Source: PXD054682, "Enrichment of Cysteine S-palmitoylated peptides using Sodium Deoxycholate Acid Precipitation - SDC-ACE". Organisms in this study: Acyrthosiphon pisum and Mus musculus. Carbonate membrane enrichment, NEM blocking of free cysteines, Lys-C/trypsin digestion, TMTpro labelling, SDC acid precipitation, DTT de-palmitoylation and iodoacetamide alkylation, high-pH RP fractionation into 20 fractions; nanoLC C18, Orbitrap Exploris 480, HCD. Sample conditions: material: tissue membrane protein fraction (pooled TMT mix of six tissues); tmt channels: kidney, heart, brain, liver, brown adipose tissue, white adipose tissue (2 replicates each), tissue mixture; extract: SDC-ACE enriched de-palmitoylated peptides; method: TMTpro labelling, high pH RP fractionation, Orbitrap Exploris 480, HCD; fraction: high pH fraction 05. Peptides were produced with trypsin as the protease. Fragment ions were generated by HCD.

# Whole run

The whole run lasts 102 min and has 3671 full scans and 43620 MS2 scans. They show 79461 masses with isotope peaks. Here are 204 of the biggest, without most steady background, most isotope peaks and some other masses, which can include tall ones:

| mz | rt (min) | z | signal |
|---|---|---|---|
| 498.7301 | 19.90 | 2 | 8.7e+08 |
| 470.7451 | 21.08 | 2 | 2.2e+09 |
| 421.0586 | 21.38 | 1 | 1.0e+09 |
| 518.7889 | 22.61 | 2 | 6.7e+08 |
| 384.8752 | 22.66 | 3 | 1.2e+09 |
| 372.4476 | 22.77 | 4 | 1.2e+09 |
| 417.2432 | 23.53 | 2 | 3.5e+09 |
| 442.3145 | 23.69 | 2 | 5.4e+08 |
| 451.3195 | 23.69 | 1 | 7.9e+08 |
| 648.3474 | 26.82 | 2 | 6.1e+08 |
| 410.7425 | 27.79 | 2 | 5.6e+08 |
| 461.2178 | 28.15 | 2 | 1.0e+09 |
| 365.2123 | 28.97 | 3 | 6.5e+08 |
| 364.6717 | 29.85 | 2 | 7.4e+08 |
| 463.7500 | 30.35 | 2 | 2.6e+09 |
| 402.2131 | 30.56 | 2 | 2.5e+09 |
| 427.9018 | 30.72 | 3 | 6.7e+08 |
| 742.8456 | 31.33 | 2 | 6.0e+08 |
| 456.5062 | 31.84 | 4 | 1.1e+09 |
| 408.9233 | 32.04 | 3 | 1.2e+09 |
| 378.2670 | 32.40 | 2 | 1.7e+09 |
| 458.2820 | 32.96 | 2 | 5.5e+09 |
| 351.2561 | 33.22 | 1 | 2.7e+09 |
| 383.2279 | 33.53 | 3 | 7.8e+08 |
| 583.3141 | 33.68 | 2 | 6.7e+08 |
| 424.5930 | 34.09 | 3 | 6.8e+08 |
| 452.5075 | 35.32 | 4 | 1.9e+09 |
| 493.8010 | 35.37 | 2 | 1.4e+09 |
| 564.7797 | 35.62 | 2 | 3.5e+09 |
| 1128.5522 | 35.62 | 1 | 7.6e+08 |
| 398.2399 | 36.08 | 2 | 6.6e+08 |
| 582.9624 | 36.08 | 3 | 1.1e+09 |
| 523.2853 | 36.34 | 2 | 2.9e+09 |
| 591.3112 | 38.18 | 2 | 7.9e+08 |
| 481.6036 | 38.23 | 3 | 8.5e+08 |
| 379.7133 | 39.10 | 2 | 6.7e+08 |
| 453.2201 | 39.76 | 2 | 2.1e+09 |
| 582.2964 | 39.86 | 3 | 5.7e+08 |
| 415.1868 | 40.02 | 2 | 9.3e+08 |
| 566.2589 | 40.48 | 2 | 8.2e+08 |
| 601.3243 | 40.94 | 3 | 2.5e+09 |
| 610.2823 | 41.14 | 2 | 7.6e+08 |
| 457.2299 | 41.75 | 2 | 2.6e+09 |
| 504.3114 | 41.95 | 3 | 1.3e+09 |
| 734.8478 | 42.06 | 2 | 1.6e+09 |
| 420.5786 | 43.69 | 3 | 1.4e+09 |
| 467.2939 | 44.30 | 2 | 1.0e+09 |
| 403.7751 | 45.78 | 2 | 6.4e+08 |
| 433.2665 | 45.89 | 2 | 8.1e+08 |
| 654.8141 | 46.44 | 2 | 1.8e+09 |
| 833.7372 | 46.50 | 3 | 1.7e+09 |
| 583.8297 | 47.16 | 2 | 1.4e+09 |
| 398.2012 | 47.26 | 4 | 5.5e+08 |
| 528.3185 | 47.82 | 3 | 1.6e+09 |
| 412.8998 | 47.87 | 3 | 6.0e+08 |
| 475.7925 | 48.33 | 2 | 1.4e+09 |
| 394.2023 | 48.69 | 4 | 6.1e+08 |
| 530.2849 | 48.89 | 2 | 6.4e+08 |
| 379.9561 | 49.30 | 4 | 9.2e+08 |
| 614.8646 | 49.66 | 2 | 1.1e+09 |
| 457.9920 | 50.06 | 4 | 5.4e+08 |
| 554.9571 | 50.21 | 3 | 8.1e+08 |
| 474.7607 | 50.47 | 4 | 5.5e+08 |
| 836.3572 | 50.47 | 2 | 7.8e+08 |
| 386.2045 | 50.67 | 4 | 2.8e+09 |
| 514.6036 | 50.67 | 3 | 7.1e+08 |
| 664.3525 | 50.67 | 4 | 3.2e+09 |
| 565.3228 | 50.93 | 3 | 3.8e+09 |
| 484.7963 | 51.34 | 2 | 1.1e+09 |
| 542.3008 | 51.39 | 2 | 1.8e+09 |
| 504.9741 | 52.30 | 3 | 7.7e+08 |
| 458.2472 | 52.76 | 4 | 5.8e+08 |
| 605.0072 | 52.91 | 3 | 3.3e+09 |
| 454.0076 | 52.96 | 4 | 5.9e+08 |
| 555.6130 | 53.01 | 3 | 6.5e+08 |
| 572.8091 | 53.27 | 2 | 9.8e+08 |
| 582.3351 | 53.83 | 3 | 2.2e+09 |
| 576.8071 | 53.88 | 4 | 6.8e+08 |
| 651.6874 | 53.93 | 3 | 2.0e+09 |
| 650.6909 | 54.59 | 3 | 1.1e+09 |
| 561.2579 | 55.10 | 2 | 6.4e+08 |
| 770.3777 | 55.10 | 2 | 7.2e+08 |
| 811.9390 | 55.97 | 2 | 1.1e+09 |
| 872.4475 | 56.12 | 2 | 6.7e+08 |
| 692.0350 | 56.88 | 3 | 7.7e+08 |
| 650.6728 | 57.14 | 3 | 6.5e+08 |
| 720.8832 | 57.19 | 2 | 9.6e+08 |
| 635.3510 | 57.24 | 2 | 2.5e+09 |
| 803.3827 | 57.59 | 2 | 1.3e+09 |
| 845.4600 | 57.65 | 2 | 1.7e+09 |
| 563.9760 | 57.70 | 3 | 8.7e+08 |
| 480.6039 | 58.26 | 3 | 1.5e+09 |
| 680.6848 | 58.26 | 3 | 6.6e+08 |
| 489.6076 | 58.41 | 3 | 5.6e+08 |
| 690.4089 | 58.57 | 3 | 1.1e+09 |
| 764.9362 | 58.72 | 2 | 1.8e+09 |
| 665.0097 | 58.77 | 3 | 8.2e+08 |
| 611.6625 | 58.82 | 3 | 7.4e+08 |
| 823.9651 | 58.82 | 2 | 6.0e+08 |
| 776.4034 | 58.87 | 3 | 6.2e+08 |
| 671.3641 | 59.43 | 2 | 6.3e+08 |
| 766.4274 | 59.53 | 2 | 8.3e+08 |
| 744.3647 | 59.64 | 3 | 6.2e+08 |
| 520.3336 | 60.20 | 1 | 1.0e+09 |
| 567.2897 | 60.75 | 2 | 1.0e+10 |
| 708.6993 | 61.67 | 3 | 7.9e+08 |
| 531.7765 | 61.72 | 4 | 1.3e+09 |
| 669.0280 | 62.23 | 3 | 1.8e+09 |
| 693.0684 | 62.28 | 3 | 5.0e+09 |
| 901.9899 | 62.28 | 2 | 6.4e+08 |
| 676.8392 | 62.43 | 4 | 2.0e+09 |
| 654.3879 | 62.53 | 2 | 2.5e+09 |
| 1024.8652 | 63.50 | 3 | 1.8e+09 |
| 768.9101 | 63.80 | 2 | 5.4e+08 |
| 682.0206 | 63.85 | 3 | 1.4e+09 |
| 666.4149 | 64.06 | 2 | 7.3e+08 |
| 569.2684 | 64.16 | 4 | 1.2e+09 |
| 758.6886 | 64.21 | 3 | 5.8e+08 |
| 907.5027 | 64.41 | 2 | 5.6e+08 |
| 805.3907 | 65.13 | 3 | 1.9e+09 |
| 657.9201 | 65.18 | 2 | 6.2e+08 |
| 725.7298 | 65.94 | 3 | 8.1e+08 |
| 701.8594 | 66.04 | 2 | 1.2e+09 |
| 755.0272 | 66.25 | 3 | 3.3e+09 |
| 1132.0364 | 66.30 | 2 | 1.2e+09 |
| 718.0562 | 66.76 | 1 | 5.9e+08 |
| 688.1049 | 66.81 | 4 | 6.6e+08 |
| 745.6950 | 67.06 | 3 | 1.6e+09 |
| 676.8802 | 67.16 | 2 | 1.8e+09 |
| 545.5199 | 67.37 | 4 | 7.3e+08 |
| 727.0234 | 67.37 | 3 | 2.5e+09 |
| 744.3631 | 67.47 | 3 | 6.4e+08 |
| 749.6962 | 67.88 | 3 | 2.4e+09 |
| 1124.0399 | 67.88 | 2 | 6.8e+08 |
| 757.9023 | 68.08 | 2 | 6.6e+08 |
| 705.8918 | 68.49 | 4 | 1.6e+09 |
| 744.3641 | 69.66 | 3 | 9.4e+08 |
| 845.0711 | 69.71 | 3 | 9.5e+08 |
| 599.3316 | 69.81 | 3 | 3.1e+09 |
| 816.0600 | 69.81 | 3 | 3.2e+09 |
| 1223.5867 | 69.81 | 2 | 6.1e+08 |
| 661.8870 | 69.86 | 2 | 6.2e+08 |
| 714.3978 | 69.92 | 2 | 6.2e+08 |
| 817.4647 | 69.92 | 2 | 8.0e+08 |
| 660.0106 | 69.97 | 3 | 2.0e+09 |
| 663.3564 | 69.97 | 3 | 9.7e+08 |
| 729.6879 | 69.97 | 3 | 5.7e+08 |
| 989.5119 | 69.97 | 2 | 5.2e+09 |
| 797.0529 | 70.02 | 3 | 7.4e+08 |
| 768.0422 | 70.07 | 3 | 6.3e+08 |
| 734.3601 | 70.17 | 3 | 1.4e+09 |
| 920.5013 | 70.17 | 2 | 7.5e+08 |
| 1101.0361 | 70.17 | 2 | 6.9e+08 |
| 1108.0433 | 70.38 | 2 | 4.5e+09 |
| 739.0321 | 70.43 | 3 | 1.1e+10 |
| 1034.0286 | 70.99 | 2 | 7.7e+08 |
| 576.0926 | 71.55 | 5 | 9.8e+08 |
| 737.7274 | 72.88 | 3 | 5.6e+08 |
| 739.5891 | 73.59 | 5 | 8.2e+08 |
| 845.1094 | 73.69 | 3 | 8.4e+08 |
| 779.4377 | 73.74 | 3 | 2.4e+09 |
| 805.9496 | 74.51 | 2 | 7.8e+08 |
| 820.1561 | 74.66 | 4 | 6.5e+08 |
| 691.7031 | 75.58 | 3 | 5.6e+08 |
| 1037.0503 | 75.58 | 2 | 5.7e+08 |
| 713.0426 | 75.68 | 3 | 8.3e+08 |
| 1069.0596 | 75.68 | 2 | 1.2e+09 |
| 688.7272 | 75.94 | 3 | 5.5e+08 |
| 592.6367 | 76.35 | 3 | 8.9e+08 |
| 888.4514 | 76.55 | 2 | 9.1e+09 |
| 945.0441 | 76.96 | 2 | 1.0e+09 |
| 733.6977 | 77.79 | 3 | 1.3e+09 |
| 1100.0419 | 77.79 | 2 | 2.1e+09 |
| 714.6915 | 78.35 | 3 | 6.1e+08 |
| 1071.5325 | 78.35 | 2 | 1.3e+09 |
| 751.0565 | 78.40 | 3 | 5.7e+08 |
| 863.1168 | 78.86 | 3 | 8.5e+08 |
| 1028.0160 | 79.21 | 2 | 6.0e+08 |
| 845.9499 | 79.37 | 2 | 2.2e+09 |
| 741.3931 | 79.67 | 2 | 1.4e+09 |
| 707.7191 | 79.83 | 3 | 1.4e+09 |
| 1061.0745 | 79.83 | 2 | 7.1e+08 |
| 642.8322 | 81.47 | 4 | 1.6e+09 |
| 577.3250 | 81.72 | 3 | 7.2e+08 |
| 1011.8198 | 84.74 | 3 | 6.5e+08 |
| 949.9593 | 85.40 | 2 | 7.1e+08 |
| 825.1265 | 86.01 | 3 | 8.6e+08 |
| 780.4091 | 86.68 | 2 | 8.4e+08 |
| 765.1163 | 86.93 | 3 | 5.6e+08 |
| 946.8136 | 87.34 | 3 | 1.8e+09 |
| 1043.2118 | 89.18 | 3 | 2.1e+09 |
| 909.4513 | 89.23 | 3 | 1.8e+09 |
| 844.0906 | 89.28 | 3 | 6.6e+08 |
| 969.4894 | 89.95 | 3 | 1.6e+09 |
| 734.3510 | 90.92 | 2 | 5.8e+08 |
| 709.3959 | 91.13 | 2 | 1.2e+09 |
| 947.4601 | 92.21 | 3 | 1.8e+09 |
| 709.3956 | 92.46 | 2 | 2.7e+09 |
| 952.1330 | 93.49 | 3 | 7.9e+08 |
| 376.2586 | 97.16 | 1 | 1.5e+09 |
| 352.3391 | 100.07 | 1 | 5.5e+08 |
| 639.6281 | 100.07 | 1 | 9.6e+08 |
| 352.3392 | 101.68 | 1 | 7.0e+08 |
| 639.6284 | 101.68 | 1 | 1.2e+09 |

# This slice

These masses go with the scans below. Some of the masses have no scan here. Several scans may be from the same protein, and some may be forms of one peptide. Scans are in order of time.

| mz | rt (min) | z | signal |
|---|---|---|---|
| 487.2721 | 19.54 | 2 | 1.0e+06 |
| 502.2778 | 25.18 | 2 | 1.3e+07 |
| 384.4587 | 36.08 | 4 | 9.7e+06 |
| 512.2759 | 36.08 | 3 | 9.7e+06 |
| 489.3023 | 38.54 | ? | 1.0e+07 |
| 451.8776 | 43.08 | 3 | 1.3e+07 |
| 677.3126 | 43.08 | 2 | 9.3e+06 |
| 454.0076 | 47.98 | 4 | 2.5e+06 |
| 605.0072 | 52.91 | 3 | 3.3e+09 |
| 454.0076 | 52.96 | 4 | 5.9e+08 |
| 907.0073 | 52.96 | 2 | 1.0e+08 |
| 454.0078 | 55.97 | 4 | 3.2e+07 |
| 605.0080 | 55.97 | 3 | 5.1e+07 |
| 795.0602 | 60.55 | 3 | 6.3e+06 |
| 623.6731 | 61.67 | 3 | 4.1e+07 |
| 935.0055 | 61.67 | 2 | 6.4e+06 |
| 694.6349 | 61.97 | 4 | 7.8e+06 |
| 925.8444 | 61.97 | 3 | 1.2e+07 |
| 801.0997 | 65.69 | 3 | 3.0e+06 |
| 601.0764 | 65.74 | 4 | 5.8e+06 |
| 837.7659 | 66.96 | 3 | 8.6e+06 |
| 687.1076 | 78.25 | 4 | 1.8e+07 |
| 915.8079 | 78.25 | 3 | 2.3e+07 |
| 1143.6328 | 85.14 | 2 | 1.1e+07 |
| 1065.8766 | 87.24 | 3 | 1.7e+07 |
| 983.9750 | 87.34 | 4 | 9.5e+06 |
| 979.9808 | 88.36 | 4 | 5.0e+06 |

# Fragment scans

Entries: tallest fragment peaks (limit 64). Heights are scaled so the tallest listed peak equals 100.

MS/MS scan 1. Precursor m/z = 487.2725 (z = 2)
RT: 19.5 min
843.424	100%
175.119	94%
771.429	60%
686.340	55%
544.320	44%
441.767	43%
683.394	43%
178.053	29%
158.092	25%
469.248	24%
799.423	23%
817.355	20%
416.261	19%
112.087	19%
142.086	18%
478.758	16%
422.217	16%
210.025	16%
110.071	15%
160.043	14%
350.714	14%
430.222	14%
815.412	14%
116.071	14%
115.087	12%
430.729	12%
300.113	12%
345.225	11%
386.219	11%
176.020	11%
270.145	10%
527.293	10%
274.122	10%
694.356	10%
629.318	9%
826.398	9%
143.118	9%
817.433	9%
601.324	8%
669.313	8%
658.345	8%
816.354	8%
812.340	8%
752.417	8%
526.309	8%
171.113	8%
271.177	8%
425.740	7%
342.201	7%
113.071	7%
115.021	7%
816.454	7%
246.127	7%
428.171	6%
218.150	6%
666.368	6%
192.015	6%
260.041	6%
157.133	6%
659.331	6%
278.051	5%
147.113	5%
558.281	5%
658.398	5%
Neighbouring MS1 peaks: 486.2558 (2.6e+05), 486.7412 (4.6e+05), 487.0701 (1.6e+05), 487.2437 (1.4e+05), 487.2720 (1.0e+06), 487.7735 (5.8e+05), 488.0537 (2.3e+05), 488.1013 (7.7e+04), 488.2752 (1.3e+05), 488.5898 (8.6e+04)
Fragment annotation: 112.09 imm(R-NH3), 143.12 int GI-CO, 158.09 y1-NH3+, 171.11 int GI, 175.12 y1+, 246.13 a2+, 271.18 y2-NH3+, 274.12 b2+, 342.20 y6-NH3++, 345.23 y3+, 350.71 y6++, 416.26 y4+, 422.22 y7-NH3++, 430.22 b3+, 430.73 y7++, 478.76 prec-NH3++, 527.29 y5-NH3+, 544.32 y5+, 558.28 b4+, 601.32 a5+, 629.32 b5+, 658.35 a6+, 669.31 b6-NH3+, 683.39 y6-NH3+, 686.34 b6+, 771.43 a7+, 799.42 b7+, 843.42 y7-NH3+
Putative IDs:
* LC[Carbamidomethyl]RQAGIR 99%

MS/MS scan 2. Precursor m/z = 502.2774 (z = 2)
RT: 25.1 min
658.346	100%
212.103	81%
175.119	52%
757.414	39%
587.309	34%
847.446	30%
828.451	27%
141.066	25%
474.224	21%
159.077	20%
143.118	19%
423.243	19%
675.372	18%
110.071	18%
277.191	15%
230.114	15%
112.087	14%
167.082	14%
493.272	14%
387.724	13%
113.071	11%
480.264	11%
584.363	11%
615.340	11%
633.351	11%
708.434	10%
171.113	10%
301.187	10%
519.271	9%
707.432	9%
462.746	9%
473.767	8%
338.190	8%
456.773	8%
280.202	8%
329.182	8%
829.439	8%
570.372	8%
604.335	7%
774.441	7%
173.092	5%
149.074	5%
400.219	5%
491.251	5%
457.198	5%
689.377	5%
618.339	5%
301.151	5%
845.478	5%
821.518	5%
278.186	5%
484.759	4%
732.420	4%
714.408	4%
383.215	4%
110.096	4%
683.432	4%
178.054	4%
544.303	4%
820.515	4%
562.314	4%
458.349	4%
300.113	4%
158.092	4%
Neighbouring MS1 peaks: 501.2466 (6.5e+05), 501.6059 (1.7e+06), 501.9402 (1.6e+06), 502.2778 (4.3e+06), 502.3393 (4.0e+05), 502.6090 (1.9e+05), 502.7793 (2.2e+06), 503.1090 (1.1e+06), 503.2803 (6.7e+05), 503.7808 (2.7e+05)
Fragment annotation: 112.09 imm(R-NH3), 141.07 b2-H2O+, 143.12 int AV-CO, 158.09 y1-NH3+, 159.08 b2+, 171.11 int AV, 173.09 int TA, 175.12 y1+, 212.10 b3-H2O+, 230.11 b3+, 301.19 a4+, 329.18 b4+, 338.19 y5++, 387.72 y6++, 400.22 b5+, 423.24 y7++, 473.77 y8++, 474.22 y3-NH3+, 491.25 y3+, 493.27 prec-H2O++, 587.31 y4-NH3+, 604.34 y4+, 658.35 y5-NH3+, 675.37 y5+, 757.41 y6-NH3+, 774.44 y6+, 828.45 y7-NH3+, 829.44 b8+, 845.48 y7+
Putative IDs:
* GTAVAIC[Carbamidomethyl]RR 99%

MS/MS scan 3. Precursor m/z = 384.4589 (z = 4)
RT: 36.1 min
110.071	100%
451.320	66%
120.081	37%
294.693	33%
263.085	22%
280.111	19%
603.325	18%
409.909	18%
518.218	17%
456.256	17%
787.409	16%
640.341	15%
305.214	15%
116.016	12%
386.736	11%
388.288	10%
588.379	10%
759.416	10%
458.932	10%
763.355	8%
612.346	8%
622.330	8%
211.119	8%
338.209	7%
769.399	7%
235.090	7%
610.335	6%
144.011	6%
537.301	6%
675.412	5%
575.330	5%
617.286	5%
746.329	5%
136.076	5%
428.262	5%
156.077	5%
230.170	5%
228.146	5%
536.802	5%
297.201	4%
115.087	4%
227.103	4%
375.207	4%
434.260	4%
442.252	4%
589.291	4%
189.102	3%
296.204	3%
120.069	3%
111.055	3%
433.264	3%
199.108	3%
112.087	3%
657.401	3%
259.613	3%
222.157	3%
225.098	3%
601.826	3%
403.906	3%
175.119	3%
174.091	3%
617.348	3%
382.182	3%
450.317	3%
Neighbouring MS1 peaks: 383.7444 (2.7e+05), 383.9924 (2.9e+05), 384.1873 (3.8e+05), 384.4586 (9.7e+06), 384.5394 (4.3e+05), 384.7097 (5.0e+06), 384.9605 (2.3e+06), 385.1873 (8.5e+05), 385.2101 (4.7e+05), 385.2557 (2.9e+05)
Fragment annotation: 110.07 imm(H), 112.09 imm(R-NH3), 120.08 imm(F), 199.11 int EP-CO, 225.10 int SH, 227.10 int EP, 228.15 int AR, 259.61 b4-NH3++, 280.11 a2+, 294.69 y2++, 305.21 whole tag, 338.21 y3++, 382.18 b6++, 386.74 y4++, 409.91 y8+++, 442.25 y5-H2O++, 451.32 y1+, 456.26 int ARVE, 458.93 y9+++, 518.22 b4-NH3+, 588.38 y2+, 617.29 b5-NH3+, 657.40 y3-H2O+, 675.41 y3+, 746.33 b6-NH3+, 763.36 b6+
Putative IDs:
* C[Carbamidomethyl]FARVEPSHK[TMTpro] 99%

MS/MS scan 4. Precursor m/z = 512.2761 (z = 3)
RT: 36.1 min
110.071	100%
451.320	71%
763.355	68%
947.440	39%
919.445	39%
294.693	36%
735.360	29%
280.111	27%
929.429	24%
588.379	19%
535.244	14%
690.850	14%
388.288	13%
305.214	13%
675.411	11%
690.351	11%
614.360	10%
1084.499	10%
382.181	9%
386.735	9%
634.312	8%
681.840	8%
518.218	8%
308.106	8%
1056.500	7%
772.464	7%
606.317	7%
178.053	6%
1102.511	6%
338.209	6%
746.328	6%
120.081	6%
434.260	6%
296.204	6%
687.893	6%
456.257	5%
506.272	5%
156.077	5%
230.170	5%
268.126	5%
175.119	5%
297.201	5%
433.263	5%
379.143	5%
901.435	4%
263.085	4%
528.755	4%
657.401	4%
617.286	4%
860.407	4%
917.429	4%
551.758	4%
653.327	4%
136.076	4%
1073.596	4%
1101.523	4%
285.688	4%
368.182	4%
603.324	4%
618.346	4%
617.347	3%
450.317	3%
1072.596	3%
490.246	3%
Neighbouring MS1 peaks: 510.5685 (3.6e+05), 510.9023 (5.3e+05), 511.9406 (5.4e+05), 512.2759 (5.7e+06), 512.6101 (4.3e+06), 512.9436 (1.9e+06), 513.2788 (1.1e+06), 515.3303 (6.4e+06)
The same neutral mass as scan 3, in a different charge state and at about the same time. Shared peaks include that scan's b6+, b6++, y1+, y2+, y2++, y3+, y3++ and y4++.
Fragment annotation: 110.07 imm(H), 120.08 imm(F), 268.13 b4++, 280.11 a2+, 294.69 y2++, 305.21 whole tag, 308.11 b2+, 338.21 y3++, 379.14 b3+, 382.18 b6++, 386.74 y4++, 451.32 y1+, 456.26 int ARVE, 506.27 prec-H2O+++, 518.22 b4-NH3+, 535.24 b4+, 588.38 y2+, 606.32 a5+, 614.36 y8++, 617.29 b5-NH3+, 634.31 b5+, 657.40 y3-H2O+, 675.41 y3+, 687.89 y9++, 735.36 a6+, 746.33 b6-NH3+, 763.36 b6+, 772.46 y4+, 860.41 b7+, 919.45 a8+, 929.43 b8-H2O+, 947.44 b8+, 1056.50 a9+, 1084.50 b9+
Putative IDs:
* C[Carbamidomethyl]FARVEPSHK[TMTpro] 99%

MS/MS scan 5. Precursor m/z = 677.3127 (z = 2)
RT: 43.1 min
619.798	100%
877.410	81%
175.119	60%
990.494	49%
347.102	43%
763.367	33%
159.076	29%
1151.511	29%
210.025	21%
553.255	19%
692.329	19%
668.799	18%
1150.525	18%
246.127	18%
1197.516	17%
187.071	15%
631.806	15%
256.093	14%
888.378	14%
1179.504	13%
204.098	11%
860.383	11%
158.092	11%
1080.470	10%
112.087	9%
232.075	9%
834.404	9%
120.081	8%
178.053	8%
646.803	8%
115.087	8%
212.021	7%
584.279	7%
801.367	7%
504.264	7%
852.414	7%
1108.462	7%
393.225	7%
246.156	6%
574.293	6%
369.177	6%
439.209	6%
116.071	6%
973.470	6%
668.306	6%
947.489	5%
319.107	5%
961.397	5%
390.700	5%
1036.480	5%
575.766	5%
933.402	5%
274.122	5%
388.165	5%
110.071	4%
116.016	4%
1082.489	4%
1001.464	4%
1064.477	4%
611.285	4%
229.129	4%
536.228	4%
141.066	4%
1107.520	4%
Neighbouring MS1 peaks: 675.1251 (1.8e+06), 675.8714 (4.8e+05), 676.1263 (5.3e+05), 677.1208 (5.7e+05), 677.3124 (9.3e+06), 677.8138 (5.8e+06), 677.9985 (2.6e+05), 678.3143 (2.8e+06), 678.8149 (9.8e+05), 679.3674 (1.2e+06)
Fragment annotation: 112.09 imm(R-NH3), 120.08 imm(F), 158.09 y1-NH3+, 159.08 a2+, 175.12 y1+, 187.07 b2+, 229.13 y2-NH3+, 232.08 int AC[Carbamidomethyl], 246.13 int C[Carbamidomethyl]L-CO, 246.16 y2+, 274.12 int C[Carbamidomethyl]L, 319.11 a3+, 347.10 b3+, 388.17 int C[Carbamidomethyl]LN, 390.70 y6++, 393.23 y3+, 439.21 y7-NH3++, 504.26 y8++, 536.23 y4-NH3+, 553.26 y4+, 575.77 y9-NH3++, 584.28 y9++, 611.29 y10-NH3++, 619.80 y10++, 668.31 prec-H2O++, 668.80 prec-NH3++, 692.33 y5-NH3+, 763.37 y6-NH3+, 801.37 b7+, 877.41 y7-NH3+, 933.40 a8+, 961.40 b8+, 990.49 y8-NH3+, 1080.47 a9+, 1108.46 b9+, 1150.53 y9-NH3+, 1151.51 a10+, 1179.50 b10+
Putative IDs:
* DAC[Carbamidomethyl]LNARC[Carbamidomethyl]FAR 99%

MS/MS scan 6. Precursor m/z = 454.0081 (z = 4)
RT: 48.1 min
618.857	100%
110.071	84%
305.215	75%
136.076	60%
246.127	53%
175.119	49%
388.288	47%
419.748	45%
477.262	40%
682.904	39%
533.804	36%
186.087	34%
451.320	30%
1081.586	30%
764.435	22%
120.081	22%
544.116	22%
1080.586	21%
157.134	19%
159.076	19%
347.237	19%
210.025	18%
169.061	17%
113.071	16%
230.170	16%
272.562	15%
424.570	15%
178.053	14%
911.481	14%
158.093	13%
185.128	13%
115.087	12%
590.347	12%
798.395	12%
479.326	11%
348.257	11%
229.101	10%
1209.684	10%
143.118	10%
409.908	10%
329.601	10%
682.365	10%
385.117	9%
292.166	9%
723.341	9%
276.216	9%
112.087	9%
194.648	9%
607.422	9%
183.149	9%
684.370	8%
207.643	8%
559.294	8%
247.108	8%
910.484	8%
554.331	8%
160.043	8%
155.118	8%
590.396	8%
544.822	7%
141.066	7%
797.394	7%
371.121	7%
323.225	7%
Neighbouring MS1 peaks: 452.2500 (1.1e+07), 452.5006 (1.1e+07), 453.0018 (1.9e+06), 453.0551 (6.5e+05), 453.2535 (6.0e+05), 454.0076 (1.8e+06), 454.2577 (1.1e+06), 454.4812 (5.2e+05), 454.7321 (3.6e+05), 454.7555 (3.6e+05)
Fragment annotation: 110.07 imm(H), 112.09 imm(R-NH3), 158.09 y1-NH3+, 175.12 y1+, 246.13 a2+, 305.22 whole tag, 590.40 y2-NH3+, 607.42 y2+
Putative IDs:
* C[Carbamidomethyl]LALATHDNPLK[TMTpro]R 30%
* other 70%

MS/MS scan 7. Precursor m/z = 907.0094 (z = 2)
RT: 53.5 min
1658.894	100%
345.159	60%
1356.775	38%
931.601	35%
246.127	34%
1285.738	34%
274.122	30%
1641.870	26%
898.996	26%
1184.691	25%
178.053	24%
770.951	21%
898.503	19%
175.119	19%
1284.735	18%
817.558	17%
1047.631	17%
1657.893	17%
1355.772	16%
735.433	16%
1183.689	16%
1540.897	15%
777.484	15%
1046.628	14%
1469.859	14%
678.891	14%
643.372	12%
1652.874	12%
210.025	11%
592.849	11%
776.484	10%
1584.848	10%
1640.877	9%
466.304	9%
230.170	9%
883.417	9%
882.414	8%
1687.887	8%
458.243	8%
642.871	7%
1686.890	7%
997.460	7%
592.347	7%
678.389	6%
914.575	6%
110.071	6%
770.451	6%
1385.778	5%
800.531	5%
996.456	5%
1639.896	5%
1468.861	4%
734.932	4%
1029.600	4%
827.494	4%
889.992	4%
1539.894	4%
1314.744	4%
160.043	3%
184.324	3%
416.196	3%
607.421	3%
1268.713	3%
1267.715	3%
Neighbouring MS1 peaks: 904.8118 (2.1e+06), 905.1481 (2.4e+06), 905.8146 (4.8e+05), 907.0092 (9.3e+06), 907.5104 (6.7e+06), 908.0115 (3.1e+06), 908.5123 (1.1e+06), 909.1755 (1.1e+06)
Fragment annotation: 110.07 imm(H), 175.12 y1+, 246.13 a2+, 274.12 b2+, 345.16 b3+, 458.24 b4+, 592.35 y7++, 607.42 y2+, 642.87 y8++, 678.39 y9++, 734.93 y10++, 770.45 y11++, 800.53 y4-NH3+, 817.56 y4+, 882.41 b8+, 883.42 b8+ M+1, 898.50 prec-NH3++, 914.58 y5-NH3+, 931.60 y5+, 996.46 b9+, 1029.60 y6-NH3+, 1046.63 y6+, 1047.63 y6+ M+1, 1183.69 y7+, 1267.72 y8-NH3+, 1268.71 y8-NH3+ M+1, 1284.74 y8+, 1355.77 y9+, 1468.86 y10+, 1539.89 y11+
Putative IDs:
* C[Carbamidomethyl]LALATHDNPLK[TMTpro]R 99%

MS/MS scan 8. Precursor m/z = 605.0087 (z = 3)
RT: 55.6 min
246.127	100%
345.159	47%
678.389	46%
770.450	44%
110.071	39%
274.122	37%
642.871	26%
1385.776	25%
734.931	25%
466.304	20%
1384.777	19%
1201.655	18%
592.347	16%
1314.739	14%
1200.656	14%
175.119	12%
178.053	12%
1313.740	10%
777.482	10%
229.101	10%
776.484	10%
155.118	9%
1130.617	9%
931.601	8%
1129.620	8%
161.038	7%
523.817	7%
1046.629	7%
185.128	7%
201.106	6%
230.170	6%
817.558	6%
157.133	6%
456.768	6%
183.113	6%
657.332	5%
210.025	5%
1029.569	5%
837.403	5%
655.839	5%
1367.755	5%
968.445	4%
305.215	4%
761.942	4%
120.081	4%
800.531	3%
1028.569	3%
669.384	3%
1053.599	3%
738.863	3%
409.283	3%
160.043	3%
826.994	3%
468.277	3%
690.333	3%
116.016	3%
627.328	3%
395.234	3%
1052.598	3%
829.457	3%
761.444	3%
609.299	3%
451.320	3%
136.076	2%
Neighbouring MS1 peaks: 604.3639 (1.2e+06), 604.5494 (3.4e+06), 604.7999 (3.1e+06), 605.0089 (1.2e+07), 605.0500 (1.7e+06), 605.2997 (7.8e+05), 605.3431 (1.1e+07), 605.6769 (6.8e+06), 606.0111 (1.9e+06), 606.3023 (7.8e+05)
The same neutral mass as scan 7, in a different charge state, but 2 min later. Recurring here: that scan's y4+, y5+, y6+, y7++, y8++, y9++, y10++ and y11++.
Fragment annotation: 110.07 imm(H), 157.13 int LA-CO, 175.12 y1+, 185.13 int LA, 246.13 a2+, 274.12 b2+, 305.22 whole tag, 345.16 b3+, 409.28 y4++, 466.30 y5++, 523.82 y6++, 592.35 y7++, 642.87 y8++, 669.38 y9-H2O++, 678.39 y9++, 734.93 y10++, 761.44 y11-H2O++, 761.94 y11-NH3++, 770.45 y11++, 800.53 y4-NH3+, 817.56 y4+, 826.99 y12++, 931.60 y5+, 1046.63 y6+
Putative IDs:
* C[Carbamidomethyl]LALATHDNPLK[TMTpro]R 99%

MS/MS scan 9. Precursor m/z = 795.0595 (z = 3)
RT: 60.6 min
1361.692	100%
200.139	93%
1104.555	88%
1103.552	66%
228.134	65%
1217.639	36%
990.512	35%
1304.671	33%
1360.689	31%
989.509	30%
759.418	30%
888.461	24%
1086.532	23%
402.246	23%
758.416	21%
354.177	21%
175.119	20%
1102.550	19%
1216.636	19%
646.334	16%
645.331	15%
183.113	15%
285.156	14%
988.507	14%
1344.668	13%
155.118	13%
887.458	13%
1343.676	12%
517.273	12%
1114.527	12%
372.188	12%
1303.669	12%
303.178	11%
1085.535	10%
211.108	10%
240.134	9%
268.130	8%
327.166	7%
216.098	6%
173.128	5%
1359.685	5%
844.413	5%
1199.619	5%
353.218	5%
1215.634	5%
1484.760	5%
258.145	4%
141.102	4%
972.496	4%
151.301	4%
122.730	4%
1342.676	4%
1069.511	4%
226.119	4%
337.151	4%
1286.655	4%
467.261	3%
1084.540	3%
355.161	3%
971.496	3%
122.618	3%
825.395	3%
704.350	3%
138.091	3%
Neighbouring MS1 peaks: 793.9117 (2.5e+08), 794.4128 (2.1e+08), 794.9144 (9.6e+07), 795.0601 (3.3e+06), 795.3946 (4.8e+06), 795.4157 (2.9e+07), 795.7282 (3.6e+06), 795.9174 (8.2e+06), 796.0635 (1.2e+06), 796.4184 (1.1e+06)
Fragment annotation: 175.12 y1+, 704.35 y6+, 825.40 b4+, 844.41 y15++, 1069.51 b16++, 1085.54 y9-H2O+, 1104.56 b7-H2O+
Putative IDs:
* [TMTpro]-EFDELSPSAQRDAC[Carbamidomethyl]LNAR 90%

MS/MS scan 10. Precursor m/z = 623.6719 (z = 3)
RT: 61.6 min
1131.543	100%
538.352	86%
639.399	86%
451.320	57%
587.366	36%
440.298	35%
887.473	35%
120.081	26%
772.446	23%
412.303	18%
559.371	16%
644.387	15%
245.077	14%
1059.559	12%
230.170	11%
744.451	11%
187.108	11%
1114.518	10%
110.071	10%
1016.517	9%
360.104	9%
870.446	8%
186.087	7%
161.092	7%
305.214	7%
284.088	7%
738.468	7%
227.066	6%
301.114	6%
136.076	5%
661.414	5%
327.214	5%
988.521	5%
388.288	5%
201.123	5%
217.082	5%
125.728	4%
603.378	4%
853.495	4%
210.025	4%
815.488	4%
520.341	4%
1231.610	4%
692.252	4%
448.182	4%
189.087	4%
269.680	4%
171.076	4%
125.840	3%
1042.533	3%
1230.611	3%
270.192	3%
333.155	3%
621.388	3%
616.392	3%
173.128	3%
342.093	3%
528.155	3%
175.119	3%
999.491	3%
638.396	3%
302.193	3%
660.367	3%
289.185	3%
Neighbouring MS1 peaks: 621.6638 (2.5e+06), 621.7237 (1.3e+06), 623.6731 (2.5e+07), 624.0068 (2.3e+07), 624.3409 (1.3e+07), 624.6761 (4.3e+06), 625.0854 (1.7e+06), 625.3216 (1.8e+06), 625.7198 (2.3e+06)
Fragment annotation: 120.08 imm(F), 161.09 int TS-CO, 171.08 int TS-H2O, 173.13 int VT-CO, 186.09 int GQ, 189.09 int TS, 201.12 int VT, 217.08 int DE-CO, 227.07 int DE-H2O, 245.08 int DE, 269.68 y2++, 270.19 b2+, 301.11 int GQD, 305.21 whole tag, 327.21 b3+, 333.16 int FGQ, 342.09 int DED-H2O, 360.10 int DED, 412.30 a4+, 440.30 b4+, 448.18 int FGQD, 451.32 y1+, 520.34 y2-H2O+, 538.35 y2+, 559.37 a5+, 587.37 b5+, 616.39 a6+, 621.39 y3-H2O+, 639.40 y3+, 644.39 b6+, 738.47 y4+, 744.45 a7+, 772.45 b7+, 853.50 y5+, 870.45 b8-NH3+, 887.47 b8+, 988.52 a9+, 999.49 b9-NH3+, 1016.52 b9+, 1114.52 b10-NH3+, 1131.54 b10+, 1230.61 b11+, 1231.61 b11+ M+1
Putative IDs:
* RIGIFGQDEDVTSK[TMTpro] 99%

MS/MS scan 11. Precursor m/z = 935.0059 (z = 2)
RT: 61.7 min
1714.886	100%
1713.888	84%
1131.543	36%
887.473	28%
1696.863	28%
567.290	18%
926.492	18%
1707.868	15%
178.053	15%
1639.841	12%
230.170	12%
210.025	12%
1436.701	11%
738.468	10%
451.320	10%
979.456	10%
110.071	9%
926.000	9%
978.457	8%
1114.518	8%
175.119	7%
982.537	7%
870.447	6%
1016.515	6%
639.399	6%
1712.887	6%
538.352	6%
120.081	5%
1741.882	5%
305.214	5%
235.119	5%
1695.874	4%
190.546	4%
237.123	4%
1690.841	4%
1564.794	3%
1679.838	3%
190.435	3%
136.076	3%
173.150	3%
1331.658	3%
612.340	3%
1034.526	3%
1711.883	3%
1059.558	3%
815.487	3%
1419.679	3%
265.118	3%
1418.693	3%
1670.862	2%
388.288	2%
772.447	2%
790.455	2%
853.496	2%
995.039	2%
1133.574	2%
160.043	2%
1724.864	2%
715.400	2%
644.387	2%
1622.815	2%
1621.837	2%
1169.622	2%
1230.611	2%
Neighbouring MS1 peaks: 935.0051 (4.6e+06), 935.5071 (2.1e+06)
Same neutral mass as scan 10, in a different charge state and at about the same time. The peaks in common include that scan's b9+, b10+, b11+, y1+, y2+, y3+, y4+ and y5+.
Fragment annotation: 120.08 imm(F), 305.21 whole tag, 451.32 y1+, 538.35 y2+, 639.40 y3+, 644.39 b6+, 738.47 y4+, 772.45 b7+, 853.50 y5+, 870.45 b8-NH3+, 887.47 b8+, 926.00 prec-H2O++, 926.49 prec-NH3++, 982.54 y6+, 1016.52 b9+, 1114.52 b10-NH3+, 1131.54 b10+, 1230.61 b11+, 1331.66 b12+, 1418.69 b13+, 1695.87 y13-NH3+, 1712.89 y13+
Putative IDs:
* RIGIFGQDEDVTSK[TMTpro] 99%

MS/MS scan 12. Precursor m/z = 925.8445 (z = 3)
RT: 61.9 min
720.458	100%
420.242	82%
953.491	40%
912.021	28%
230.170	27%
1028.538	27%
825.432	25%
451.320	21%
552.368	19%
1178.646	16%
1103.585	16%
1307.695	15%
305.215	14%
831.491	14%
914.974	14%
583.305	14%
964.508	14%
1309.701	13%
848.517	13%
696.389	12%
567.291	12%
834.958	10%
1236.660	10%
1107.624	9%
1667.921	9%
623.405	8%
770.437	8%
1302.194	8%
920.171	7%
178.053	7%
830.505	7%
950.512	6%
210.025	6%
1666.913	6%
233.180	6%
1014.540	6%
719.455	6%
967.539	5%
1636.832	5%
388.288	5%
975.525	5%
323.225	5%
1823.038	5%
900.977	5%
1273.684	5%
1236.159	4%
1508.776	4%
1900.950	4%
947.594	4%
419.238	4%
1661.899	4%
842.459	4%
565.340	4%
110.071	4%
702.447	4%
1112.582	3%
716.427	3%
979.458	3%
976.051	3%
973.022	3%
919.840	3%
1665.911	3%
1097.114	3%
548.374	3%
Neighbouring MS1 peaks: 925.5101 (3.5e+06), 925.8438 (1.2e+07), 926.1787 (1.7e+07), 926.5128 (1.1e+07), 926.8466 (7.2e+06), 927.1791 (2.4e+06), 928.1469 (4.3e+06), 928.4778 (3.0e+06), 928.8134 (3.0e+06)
Fragment annotation: 305.22 whole tag, 420.24 b1+, 451.32 y1+, 552.37 y2+, 583.31 b2+, 623.41 y3+, 696.39 b3+, 702.45 y4-H2O+, 716.43 int PGK[TMTpro]E, 720.46 y4+, 770.44 b8++, 825.43 b4+, 830.51 y5-H2O+, 831.49 y5-NH3+, 834.96 b9++, 848.52 y5+, 912.02 y11++, 914.97 b10++, 919.84 prec-H2O+++, 920.17 prec-NH3+++, 953.49 b5+, 964.51 b11++, 967.54 y12-NH3++, 975.53 int PGK[TMTpro]EC[Carbamidomethyl]V, 976.05 y12++, 1028.54 b12++, 1097.11 y14++, 1103.59 b14-H2O++, 1107.62 y7+, 1112.58 b14++, 1178.65 y15++, 1236.66 y8+, 1823.04 y11+
Putative IDs:
* [TMTpro]-N[Deamidated]YLEQPGK[TMTpro]EC[Carbamidomethyl]VQPATK[TMTpro] 99%

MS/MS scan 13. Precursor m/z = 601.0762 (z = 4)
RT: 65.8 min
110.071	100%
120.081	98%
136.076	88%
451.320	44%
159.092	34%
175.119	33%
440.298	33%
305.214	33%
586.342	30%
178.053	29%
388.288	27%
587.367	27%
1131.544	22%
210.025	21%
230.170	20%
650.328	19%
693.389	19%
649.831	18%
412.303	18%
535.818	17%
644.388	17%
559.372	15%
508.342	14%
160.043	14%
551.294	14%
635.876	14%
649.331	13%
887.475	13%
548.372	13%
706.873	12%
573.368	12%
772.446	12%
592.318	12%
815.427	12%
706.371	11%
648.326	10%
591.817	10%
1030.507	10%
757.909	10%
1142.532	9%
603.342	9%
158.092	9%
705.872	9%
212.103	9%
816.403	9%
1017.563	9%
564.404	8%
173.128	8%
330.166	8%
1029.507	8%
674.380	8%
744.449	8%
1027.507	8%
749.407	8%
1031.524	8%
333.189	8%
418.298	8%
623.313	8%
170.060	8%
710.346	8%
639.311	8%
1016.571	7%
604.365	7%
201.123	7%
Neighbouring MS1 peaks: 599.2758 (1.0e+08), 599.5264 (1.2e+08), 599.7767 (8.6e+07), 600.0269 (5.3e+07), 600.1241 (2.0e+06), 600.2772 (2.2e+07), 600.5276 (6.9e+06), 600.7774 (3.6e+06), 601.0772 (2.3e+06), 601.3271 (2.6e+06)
Against scan 11, this peptide measures about 532.28 Da heavier. Recurring here: scan 11's b6+, b7+, b8+ and b10+.
Fragment annotation: 120.08 imm(F), 158.09 y1-NH3+, 175.12 y1+, 305.21 whole tag, 333.19 y3+, 412.30 a4+, 440.30 b4+, 535.82 y7++, 551.29 y5+, 559.37 a5+, 586.34 y8++, 587.37 b5+, 635.88 y9++, 644.39 b6+, 693.39 y10++, 744.45 a7+, 757.91 y11++, 772.45 b7+, 815.43 y12++, 887.48 b8+, 1131.54 b10+
Putative IDs:
* RIGIFGQDEDVTSK[TMTpro]AFTGR 99%

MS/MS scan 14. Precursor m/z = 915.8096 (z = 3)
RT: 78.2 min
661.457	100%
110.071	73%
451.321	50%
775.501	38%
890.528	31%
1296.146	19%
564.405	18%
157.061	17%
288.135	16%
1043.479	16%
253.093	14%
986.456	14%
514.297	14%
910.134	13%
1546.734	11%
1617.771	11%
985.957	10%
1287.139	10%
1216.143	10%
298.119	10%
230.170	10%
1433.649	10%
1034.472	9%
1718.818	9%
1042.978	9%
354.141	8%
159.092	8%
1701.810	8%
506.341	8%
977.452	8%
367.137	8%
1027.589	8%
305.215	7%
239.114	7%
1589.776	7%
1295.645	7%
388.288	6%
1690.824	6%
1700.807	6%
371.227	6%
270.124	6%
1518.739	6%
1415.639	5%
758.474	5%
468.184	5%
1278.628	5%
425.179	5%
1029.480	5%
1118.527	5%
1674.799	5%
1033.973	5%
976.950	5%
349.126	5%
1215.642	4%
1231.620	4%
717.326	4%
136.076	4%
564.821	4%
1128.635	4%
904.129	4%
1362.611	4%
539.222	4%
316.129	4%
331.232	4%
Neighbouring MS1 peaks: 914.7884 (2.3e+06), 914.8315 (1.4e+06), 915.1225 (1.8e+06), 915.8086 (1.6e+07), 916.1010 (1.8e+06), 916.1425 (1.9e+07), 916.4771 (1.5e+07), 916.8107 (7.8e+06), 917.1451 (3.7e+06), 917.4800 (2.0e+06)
Fragment annotation: 110.07 imm(H), 159.09 imm(W), 239.11 int TH, 253.09 int HD, 288.14 a2+, 298.12 b2-H2O+, 305.22 whole tag, 316.13 b2+, 331.23 y3++, 354.14 int THD, 367.14 int HDN, 425.18 int ATHD, 451.32 y1+, 468.18 int THDN, 514.30 y6++, 564.41 y2+, 564.82 y7++, 661.46 y3+, 717.33 b13++, 758.47 y4-NH3+, 775.50 y4+, 890.53 y5+, 910.13 prec-NH3+++, 976.95 b18-H2O++, 977.45 b18-NH3++, 985.96 b18++, 986.46 b18++ M+1, 1027.59 y6+, 1033.97 b19-H2O++, 1034.47 b19-NH3++, 1042.98 b19++, 1043.48 b19++ M+1, 1128.64 y7+, 1215.64 y20++, 1216.14 y20++ M+1, 1362.61 b12+, 1415.64 b13-H2O+, 1433.65 b13+, 1518.74 a14+, 1546.73 b14+, 1589.78 a15+, 1617.77 b15+, 1690.82 a16+, 1700.81 b16-H2O+, 1701.81 b16-H2O+ M+1, 1718.82 b16+
Putative IDs:
* EWGSGSDTLRC[Carbamidomethyl]LALATHDNPLK[TMTpro] 90%

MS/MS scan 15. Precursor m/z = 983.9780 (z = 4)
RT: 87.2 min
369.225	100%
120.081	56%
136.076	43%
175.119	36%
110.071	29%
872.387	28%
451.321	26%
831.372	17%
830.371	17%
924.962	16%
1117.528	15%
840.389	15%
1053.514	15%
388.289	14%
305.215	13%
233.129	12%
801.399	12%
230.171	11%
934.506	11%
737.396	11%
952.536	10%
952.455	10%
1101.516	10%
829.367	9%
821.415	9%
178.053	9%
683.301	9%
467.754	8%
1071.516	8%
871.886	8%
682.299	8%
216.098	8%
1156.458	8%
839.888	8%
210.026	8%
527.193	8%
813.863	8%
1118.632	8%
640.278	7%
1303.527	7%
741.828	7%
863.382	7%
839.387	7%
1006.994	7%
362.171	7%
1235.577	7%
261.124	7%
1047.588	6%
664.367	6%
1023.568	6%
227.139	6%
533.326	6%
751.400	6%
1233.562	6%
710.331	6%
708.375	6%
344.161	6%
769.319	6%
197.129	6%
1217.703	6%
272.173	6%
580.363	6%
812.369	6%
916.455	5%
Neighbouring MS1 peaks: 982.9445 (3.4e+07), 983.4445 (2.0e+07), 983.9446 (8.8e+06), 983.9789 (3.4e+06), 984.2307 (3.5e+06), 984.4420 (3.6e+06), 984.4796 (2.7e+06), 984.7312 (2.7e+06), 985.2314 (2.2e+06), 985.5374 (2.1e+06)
Fragment annotation: 110.07 imm(H), 120.08 imm(F), 136.08 imm(Y), 175.12 y1+, 216.10 int TN, 272.17 y2+, 305.22 whole tag, 369.23 y3+, 527.19 b4+, 640.28 b5+, 737.40 y7-CH4SO+, 769.32 b6+, 801.40 y7+, 916.46 b13-NH3++, 924.96 b13++, 952.46 y17-H2O++, 1053.51 y10-CH4SO+, 1156.46 b10+, 1303.53 b11+
Putative IDs:
* EEMHLEDSANFIK[TMTpro]YETNLTFVGC[Carbamidomethyl]VGM[Oxidation]LDPPR 90%

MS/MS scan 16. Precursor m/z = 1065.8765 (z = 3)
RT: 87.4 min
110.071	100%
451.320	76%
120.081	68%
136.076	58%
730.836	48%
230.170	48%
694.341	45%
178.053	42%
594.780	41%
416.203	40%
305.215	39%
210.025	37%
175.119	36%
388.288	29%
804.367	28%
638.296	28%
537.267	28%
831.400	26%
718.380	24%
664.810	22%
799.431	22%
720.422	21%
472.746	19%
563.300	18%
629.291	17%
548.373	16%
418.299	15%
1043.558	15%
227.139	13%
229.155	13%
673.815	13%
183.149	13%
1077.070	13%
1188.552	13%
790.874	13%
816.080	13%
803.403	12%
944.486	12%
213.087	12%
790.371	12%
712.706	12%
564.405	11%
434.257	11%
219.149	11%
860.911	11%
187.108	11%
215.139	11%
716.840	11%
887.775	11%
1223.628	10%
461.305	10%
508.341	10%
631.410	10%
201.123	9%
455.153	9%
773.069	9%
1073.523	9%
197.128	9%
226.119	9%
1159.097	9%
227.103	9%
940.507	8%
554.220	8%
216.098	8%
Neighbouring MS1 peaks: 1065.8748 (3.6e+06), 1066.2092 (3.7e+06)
Fragment annotation: 110.07 imm(H), 120.08 imm(F), 136.08 imm(Y), 197.13 int LT-H2O, 215.14 int LT, 216.10 int TN, 305.22 whole tag, 416.20 b4++, 434.26 b1+, 472.75 b5++, 537.27 b6++, 563.30 b2+, 594.78 b7++, 629.29 b8-H2O++, 638.30 b8++, 664.81 b9-H2O++, 673.82 b9++, 694.34 b3+, 730.84 b10++, 803.40 a4+, 804.37 b11++, 831.40 b4+, 860.91 b12++, 944.49 b5+, 1073.52 b6+, 1077.07 b13++, 1188.55 b7+
Putative IDs:
* [TMTpro]-EEMHLEDSANFIK[TMTpro]YETNLTFVG 99%

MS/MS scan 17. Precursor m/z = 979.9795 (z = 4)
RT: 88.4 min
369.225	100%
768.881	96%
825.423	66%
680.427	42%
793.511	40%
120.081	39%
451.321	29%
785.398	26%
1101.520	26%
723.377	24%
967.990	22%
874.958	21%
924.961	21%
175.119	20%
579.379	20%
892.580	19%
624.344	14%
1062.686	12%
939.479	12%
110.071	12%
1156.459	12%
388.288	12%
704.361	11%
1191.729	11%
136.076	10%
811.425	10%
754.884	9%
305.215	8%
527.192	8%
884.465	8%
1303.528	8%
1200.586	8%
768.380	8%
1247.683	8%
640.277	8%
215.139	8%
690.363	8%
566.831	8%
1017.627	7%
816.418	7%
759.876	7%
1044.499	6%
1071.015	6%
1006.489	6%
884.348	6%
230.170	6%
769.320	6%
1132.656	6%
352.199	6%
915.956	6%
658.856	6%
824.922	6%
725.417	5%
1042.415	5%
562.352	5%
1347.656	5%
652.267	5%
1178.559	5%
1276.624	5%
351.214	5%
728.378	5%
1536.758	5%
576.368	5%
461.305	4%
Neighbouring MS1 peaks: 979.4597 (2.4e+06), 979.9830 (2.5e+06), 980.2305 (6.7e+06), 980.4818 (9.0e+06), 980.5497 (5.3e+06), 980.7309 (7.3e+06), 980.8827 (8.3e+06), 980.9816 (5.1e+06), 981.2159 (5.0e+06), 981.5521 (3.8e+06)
Compared with scan 15, the neutral mass is about 15.99 Da lighter. The peaks in common include that scan's b4+, b5+, b6+, b10+, b11+, b13++, y1+ and y3+. Moved by the same mass: that scan's y7+ to 785.40.
Fragment annotation: 110.07 imm(H), 120.08 imm(F), 136.08 imm(Y), 175.12 y1+, 215.14 int LT, 305.22 whole tag, 351.21 y3-H2O+, 352.20 y3-NH3+, 369.23 y3+, 527.19 b4+, 640.28 b5+, 652.27 b11++, 725.42 int K[TMTpro]YE, 728.38 y6+, 769.32 b6+, 785.40 y7+, 884.35 b7+, 884.47 y8+, 915.96 b13-H2O++, 924.96 b13++, 1006.49 b14++, 1042.42 b9+, 1044.50 y9+, 1071.02 b15++, 1101.52 y10+, 1156.46 b10+, 1178.56 b17++, 1200.59 y11+, 1276.62 b19-H2O++, 1303.53 b11+, 1347.66 y12+
Putative IDs:
* EEMHLEDSANFIK[TMTpro]YETNLTFVGC[Carbamidomethyl]VGMLDPPR 99%

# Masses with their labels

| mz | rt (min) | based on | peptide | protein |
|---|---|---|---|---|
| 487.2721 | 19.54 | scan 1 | LC[Carbamidomethyl]RQAGIR | Atp2a2 |
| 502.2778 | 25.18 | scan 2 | GTAVAIC[Carbamidomethyl]RR | Atp2a2 (or a close relative) |
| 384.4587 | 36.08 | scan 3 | C[Carbamidomethyl]FARVEPSHK[TMTpro] | Atp2a2 (or a close relative) |
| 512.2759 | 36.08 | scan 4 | C[Carbamidomethyl]FARVEPSHK[TMTpro] | Atp2a2 (or a close relative) |
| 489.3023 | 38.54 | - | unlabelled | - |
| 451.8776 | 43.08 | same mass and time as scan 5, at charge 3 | DAC[Carbamidomethyl]LNARC[Carbamidomethyl]FAR | Atp2a2 |
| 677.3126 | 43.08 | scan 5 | DAC[Carbamidomethyl]LNARC[Carbamidomethyl]FAR | Atp2a2 |
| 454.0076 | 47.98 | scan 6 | C[Carbamidomethyl]LALATHDNPLK[TMTpro]R (only a guess) | Atp2a2, if the peptide is right |
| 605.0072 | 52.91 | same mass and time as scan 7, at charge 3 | C[Carbamidomethyl]LALATHDNPLK[TMTpro]R | Atp2a2 |
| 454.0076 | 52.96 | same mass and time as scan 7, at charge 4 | C[Carbamidomethyl]LALATHDNPLK[TMTpro]R | Atp2a2 |
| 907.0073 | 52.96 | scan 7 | C[Carbamidomethyl]LALATHDNPLK[TMTpro]R | Atp2a2 |
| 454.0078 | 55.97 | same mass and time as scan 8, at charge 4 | C[Carbamidomethyl]LALATHDNPLK[TMTpro]R | Atp2a2 |
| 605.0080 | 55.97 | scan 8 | C[Carbamidomethyl]LALATHDNPLK[TMTpro]R | Atp2a2 |
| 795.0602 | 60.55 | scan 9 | [TMTpro]-EFDELSPSAQRDAC[Carbamidomethyl]LNAR | Atp2a2 |
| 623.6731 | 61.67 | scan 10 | RIGIFGQDEDVTSK[TMTpro] | Atp2a2 |
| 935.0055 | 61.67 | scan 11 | RIGIFGQDEDVTSK[TMTpro] | Atp2a2 |
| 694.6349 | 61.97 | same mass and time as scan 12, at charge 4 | [TMTpro]-N[Deamidated]YLEQPGK[TMTpro]EC[Carbamidomethyl]VQPATK[TMTpro] | Atp2a2 |
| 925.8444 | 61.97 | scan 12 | [TMTpro]-N[Deamidated]YLEQPGK[TMTpro]EC[Carbamidomethyl]VQPATK[TMTpro] | Atp2a2 |
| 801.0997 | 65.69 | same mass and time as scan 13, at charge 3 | RIGIFGQDEDVTSK[TMTpro]AFTGR | Atp2a2 |
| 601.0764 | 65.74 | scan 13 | RIGIFGQDEDVTSK[TMTpro]AFTGR | Atp2a2 |
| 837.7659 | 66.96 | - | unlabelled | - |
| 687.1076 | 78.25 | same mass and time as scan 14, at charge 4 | EWGSGSDTLRC[Carbamidomethyl]LALATHDNPLK[TMTpro] | Atp2a2 |
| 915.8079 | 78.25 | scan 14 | EWGSGSDTLRC[Carbamidomethyl]LALATHDNPLK[TMTpro] | Atp2a2 |
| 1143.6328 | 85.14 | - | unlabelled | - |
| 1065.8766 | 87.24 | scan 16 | [TMTpro]-EEMHLEDSANFIK[TMTpro]YETNLTFVG | Atp2a2 |
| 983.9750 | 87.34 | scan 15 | EEMHLEDSANFIK[TMTpro]YETNLTFVGC[Carbamidomethyl]VGM[Oxidation]LDPPR | Atp2a2 |
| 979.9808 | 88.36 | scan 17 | EEMHLEDSANFIK[TMTpro]YETNLTFVGC[Carbamidomethyl]VGMLDPPR | Atp2a2 |

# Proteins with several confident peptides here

- Scans 1, 2, 3, 4, 5, 7, 8, 9, 10, 11, 12, 13, 14, 15, 16 and 17: 12 peptides of Sarcoplasmic/endoplasmic reticulum calcium ATPase 2 (Atp2a2, O55143). These scans cover residues 550-603, 612-619, 629-683 and 989-1004 of its 1044 residues. 2 of the peptides could also come from a close relative. Scan 6 may belong here too.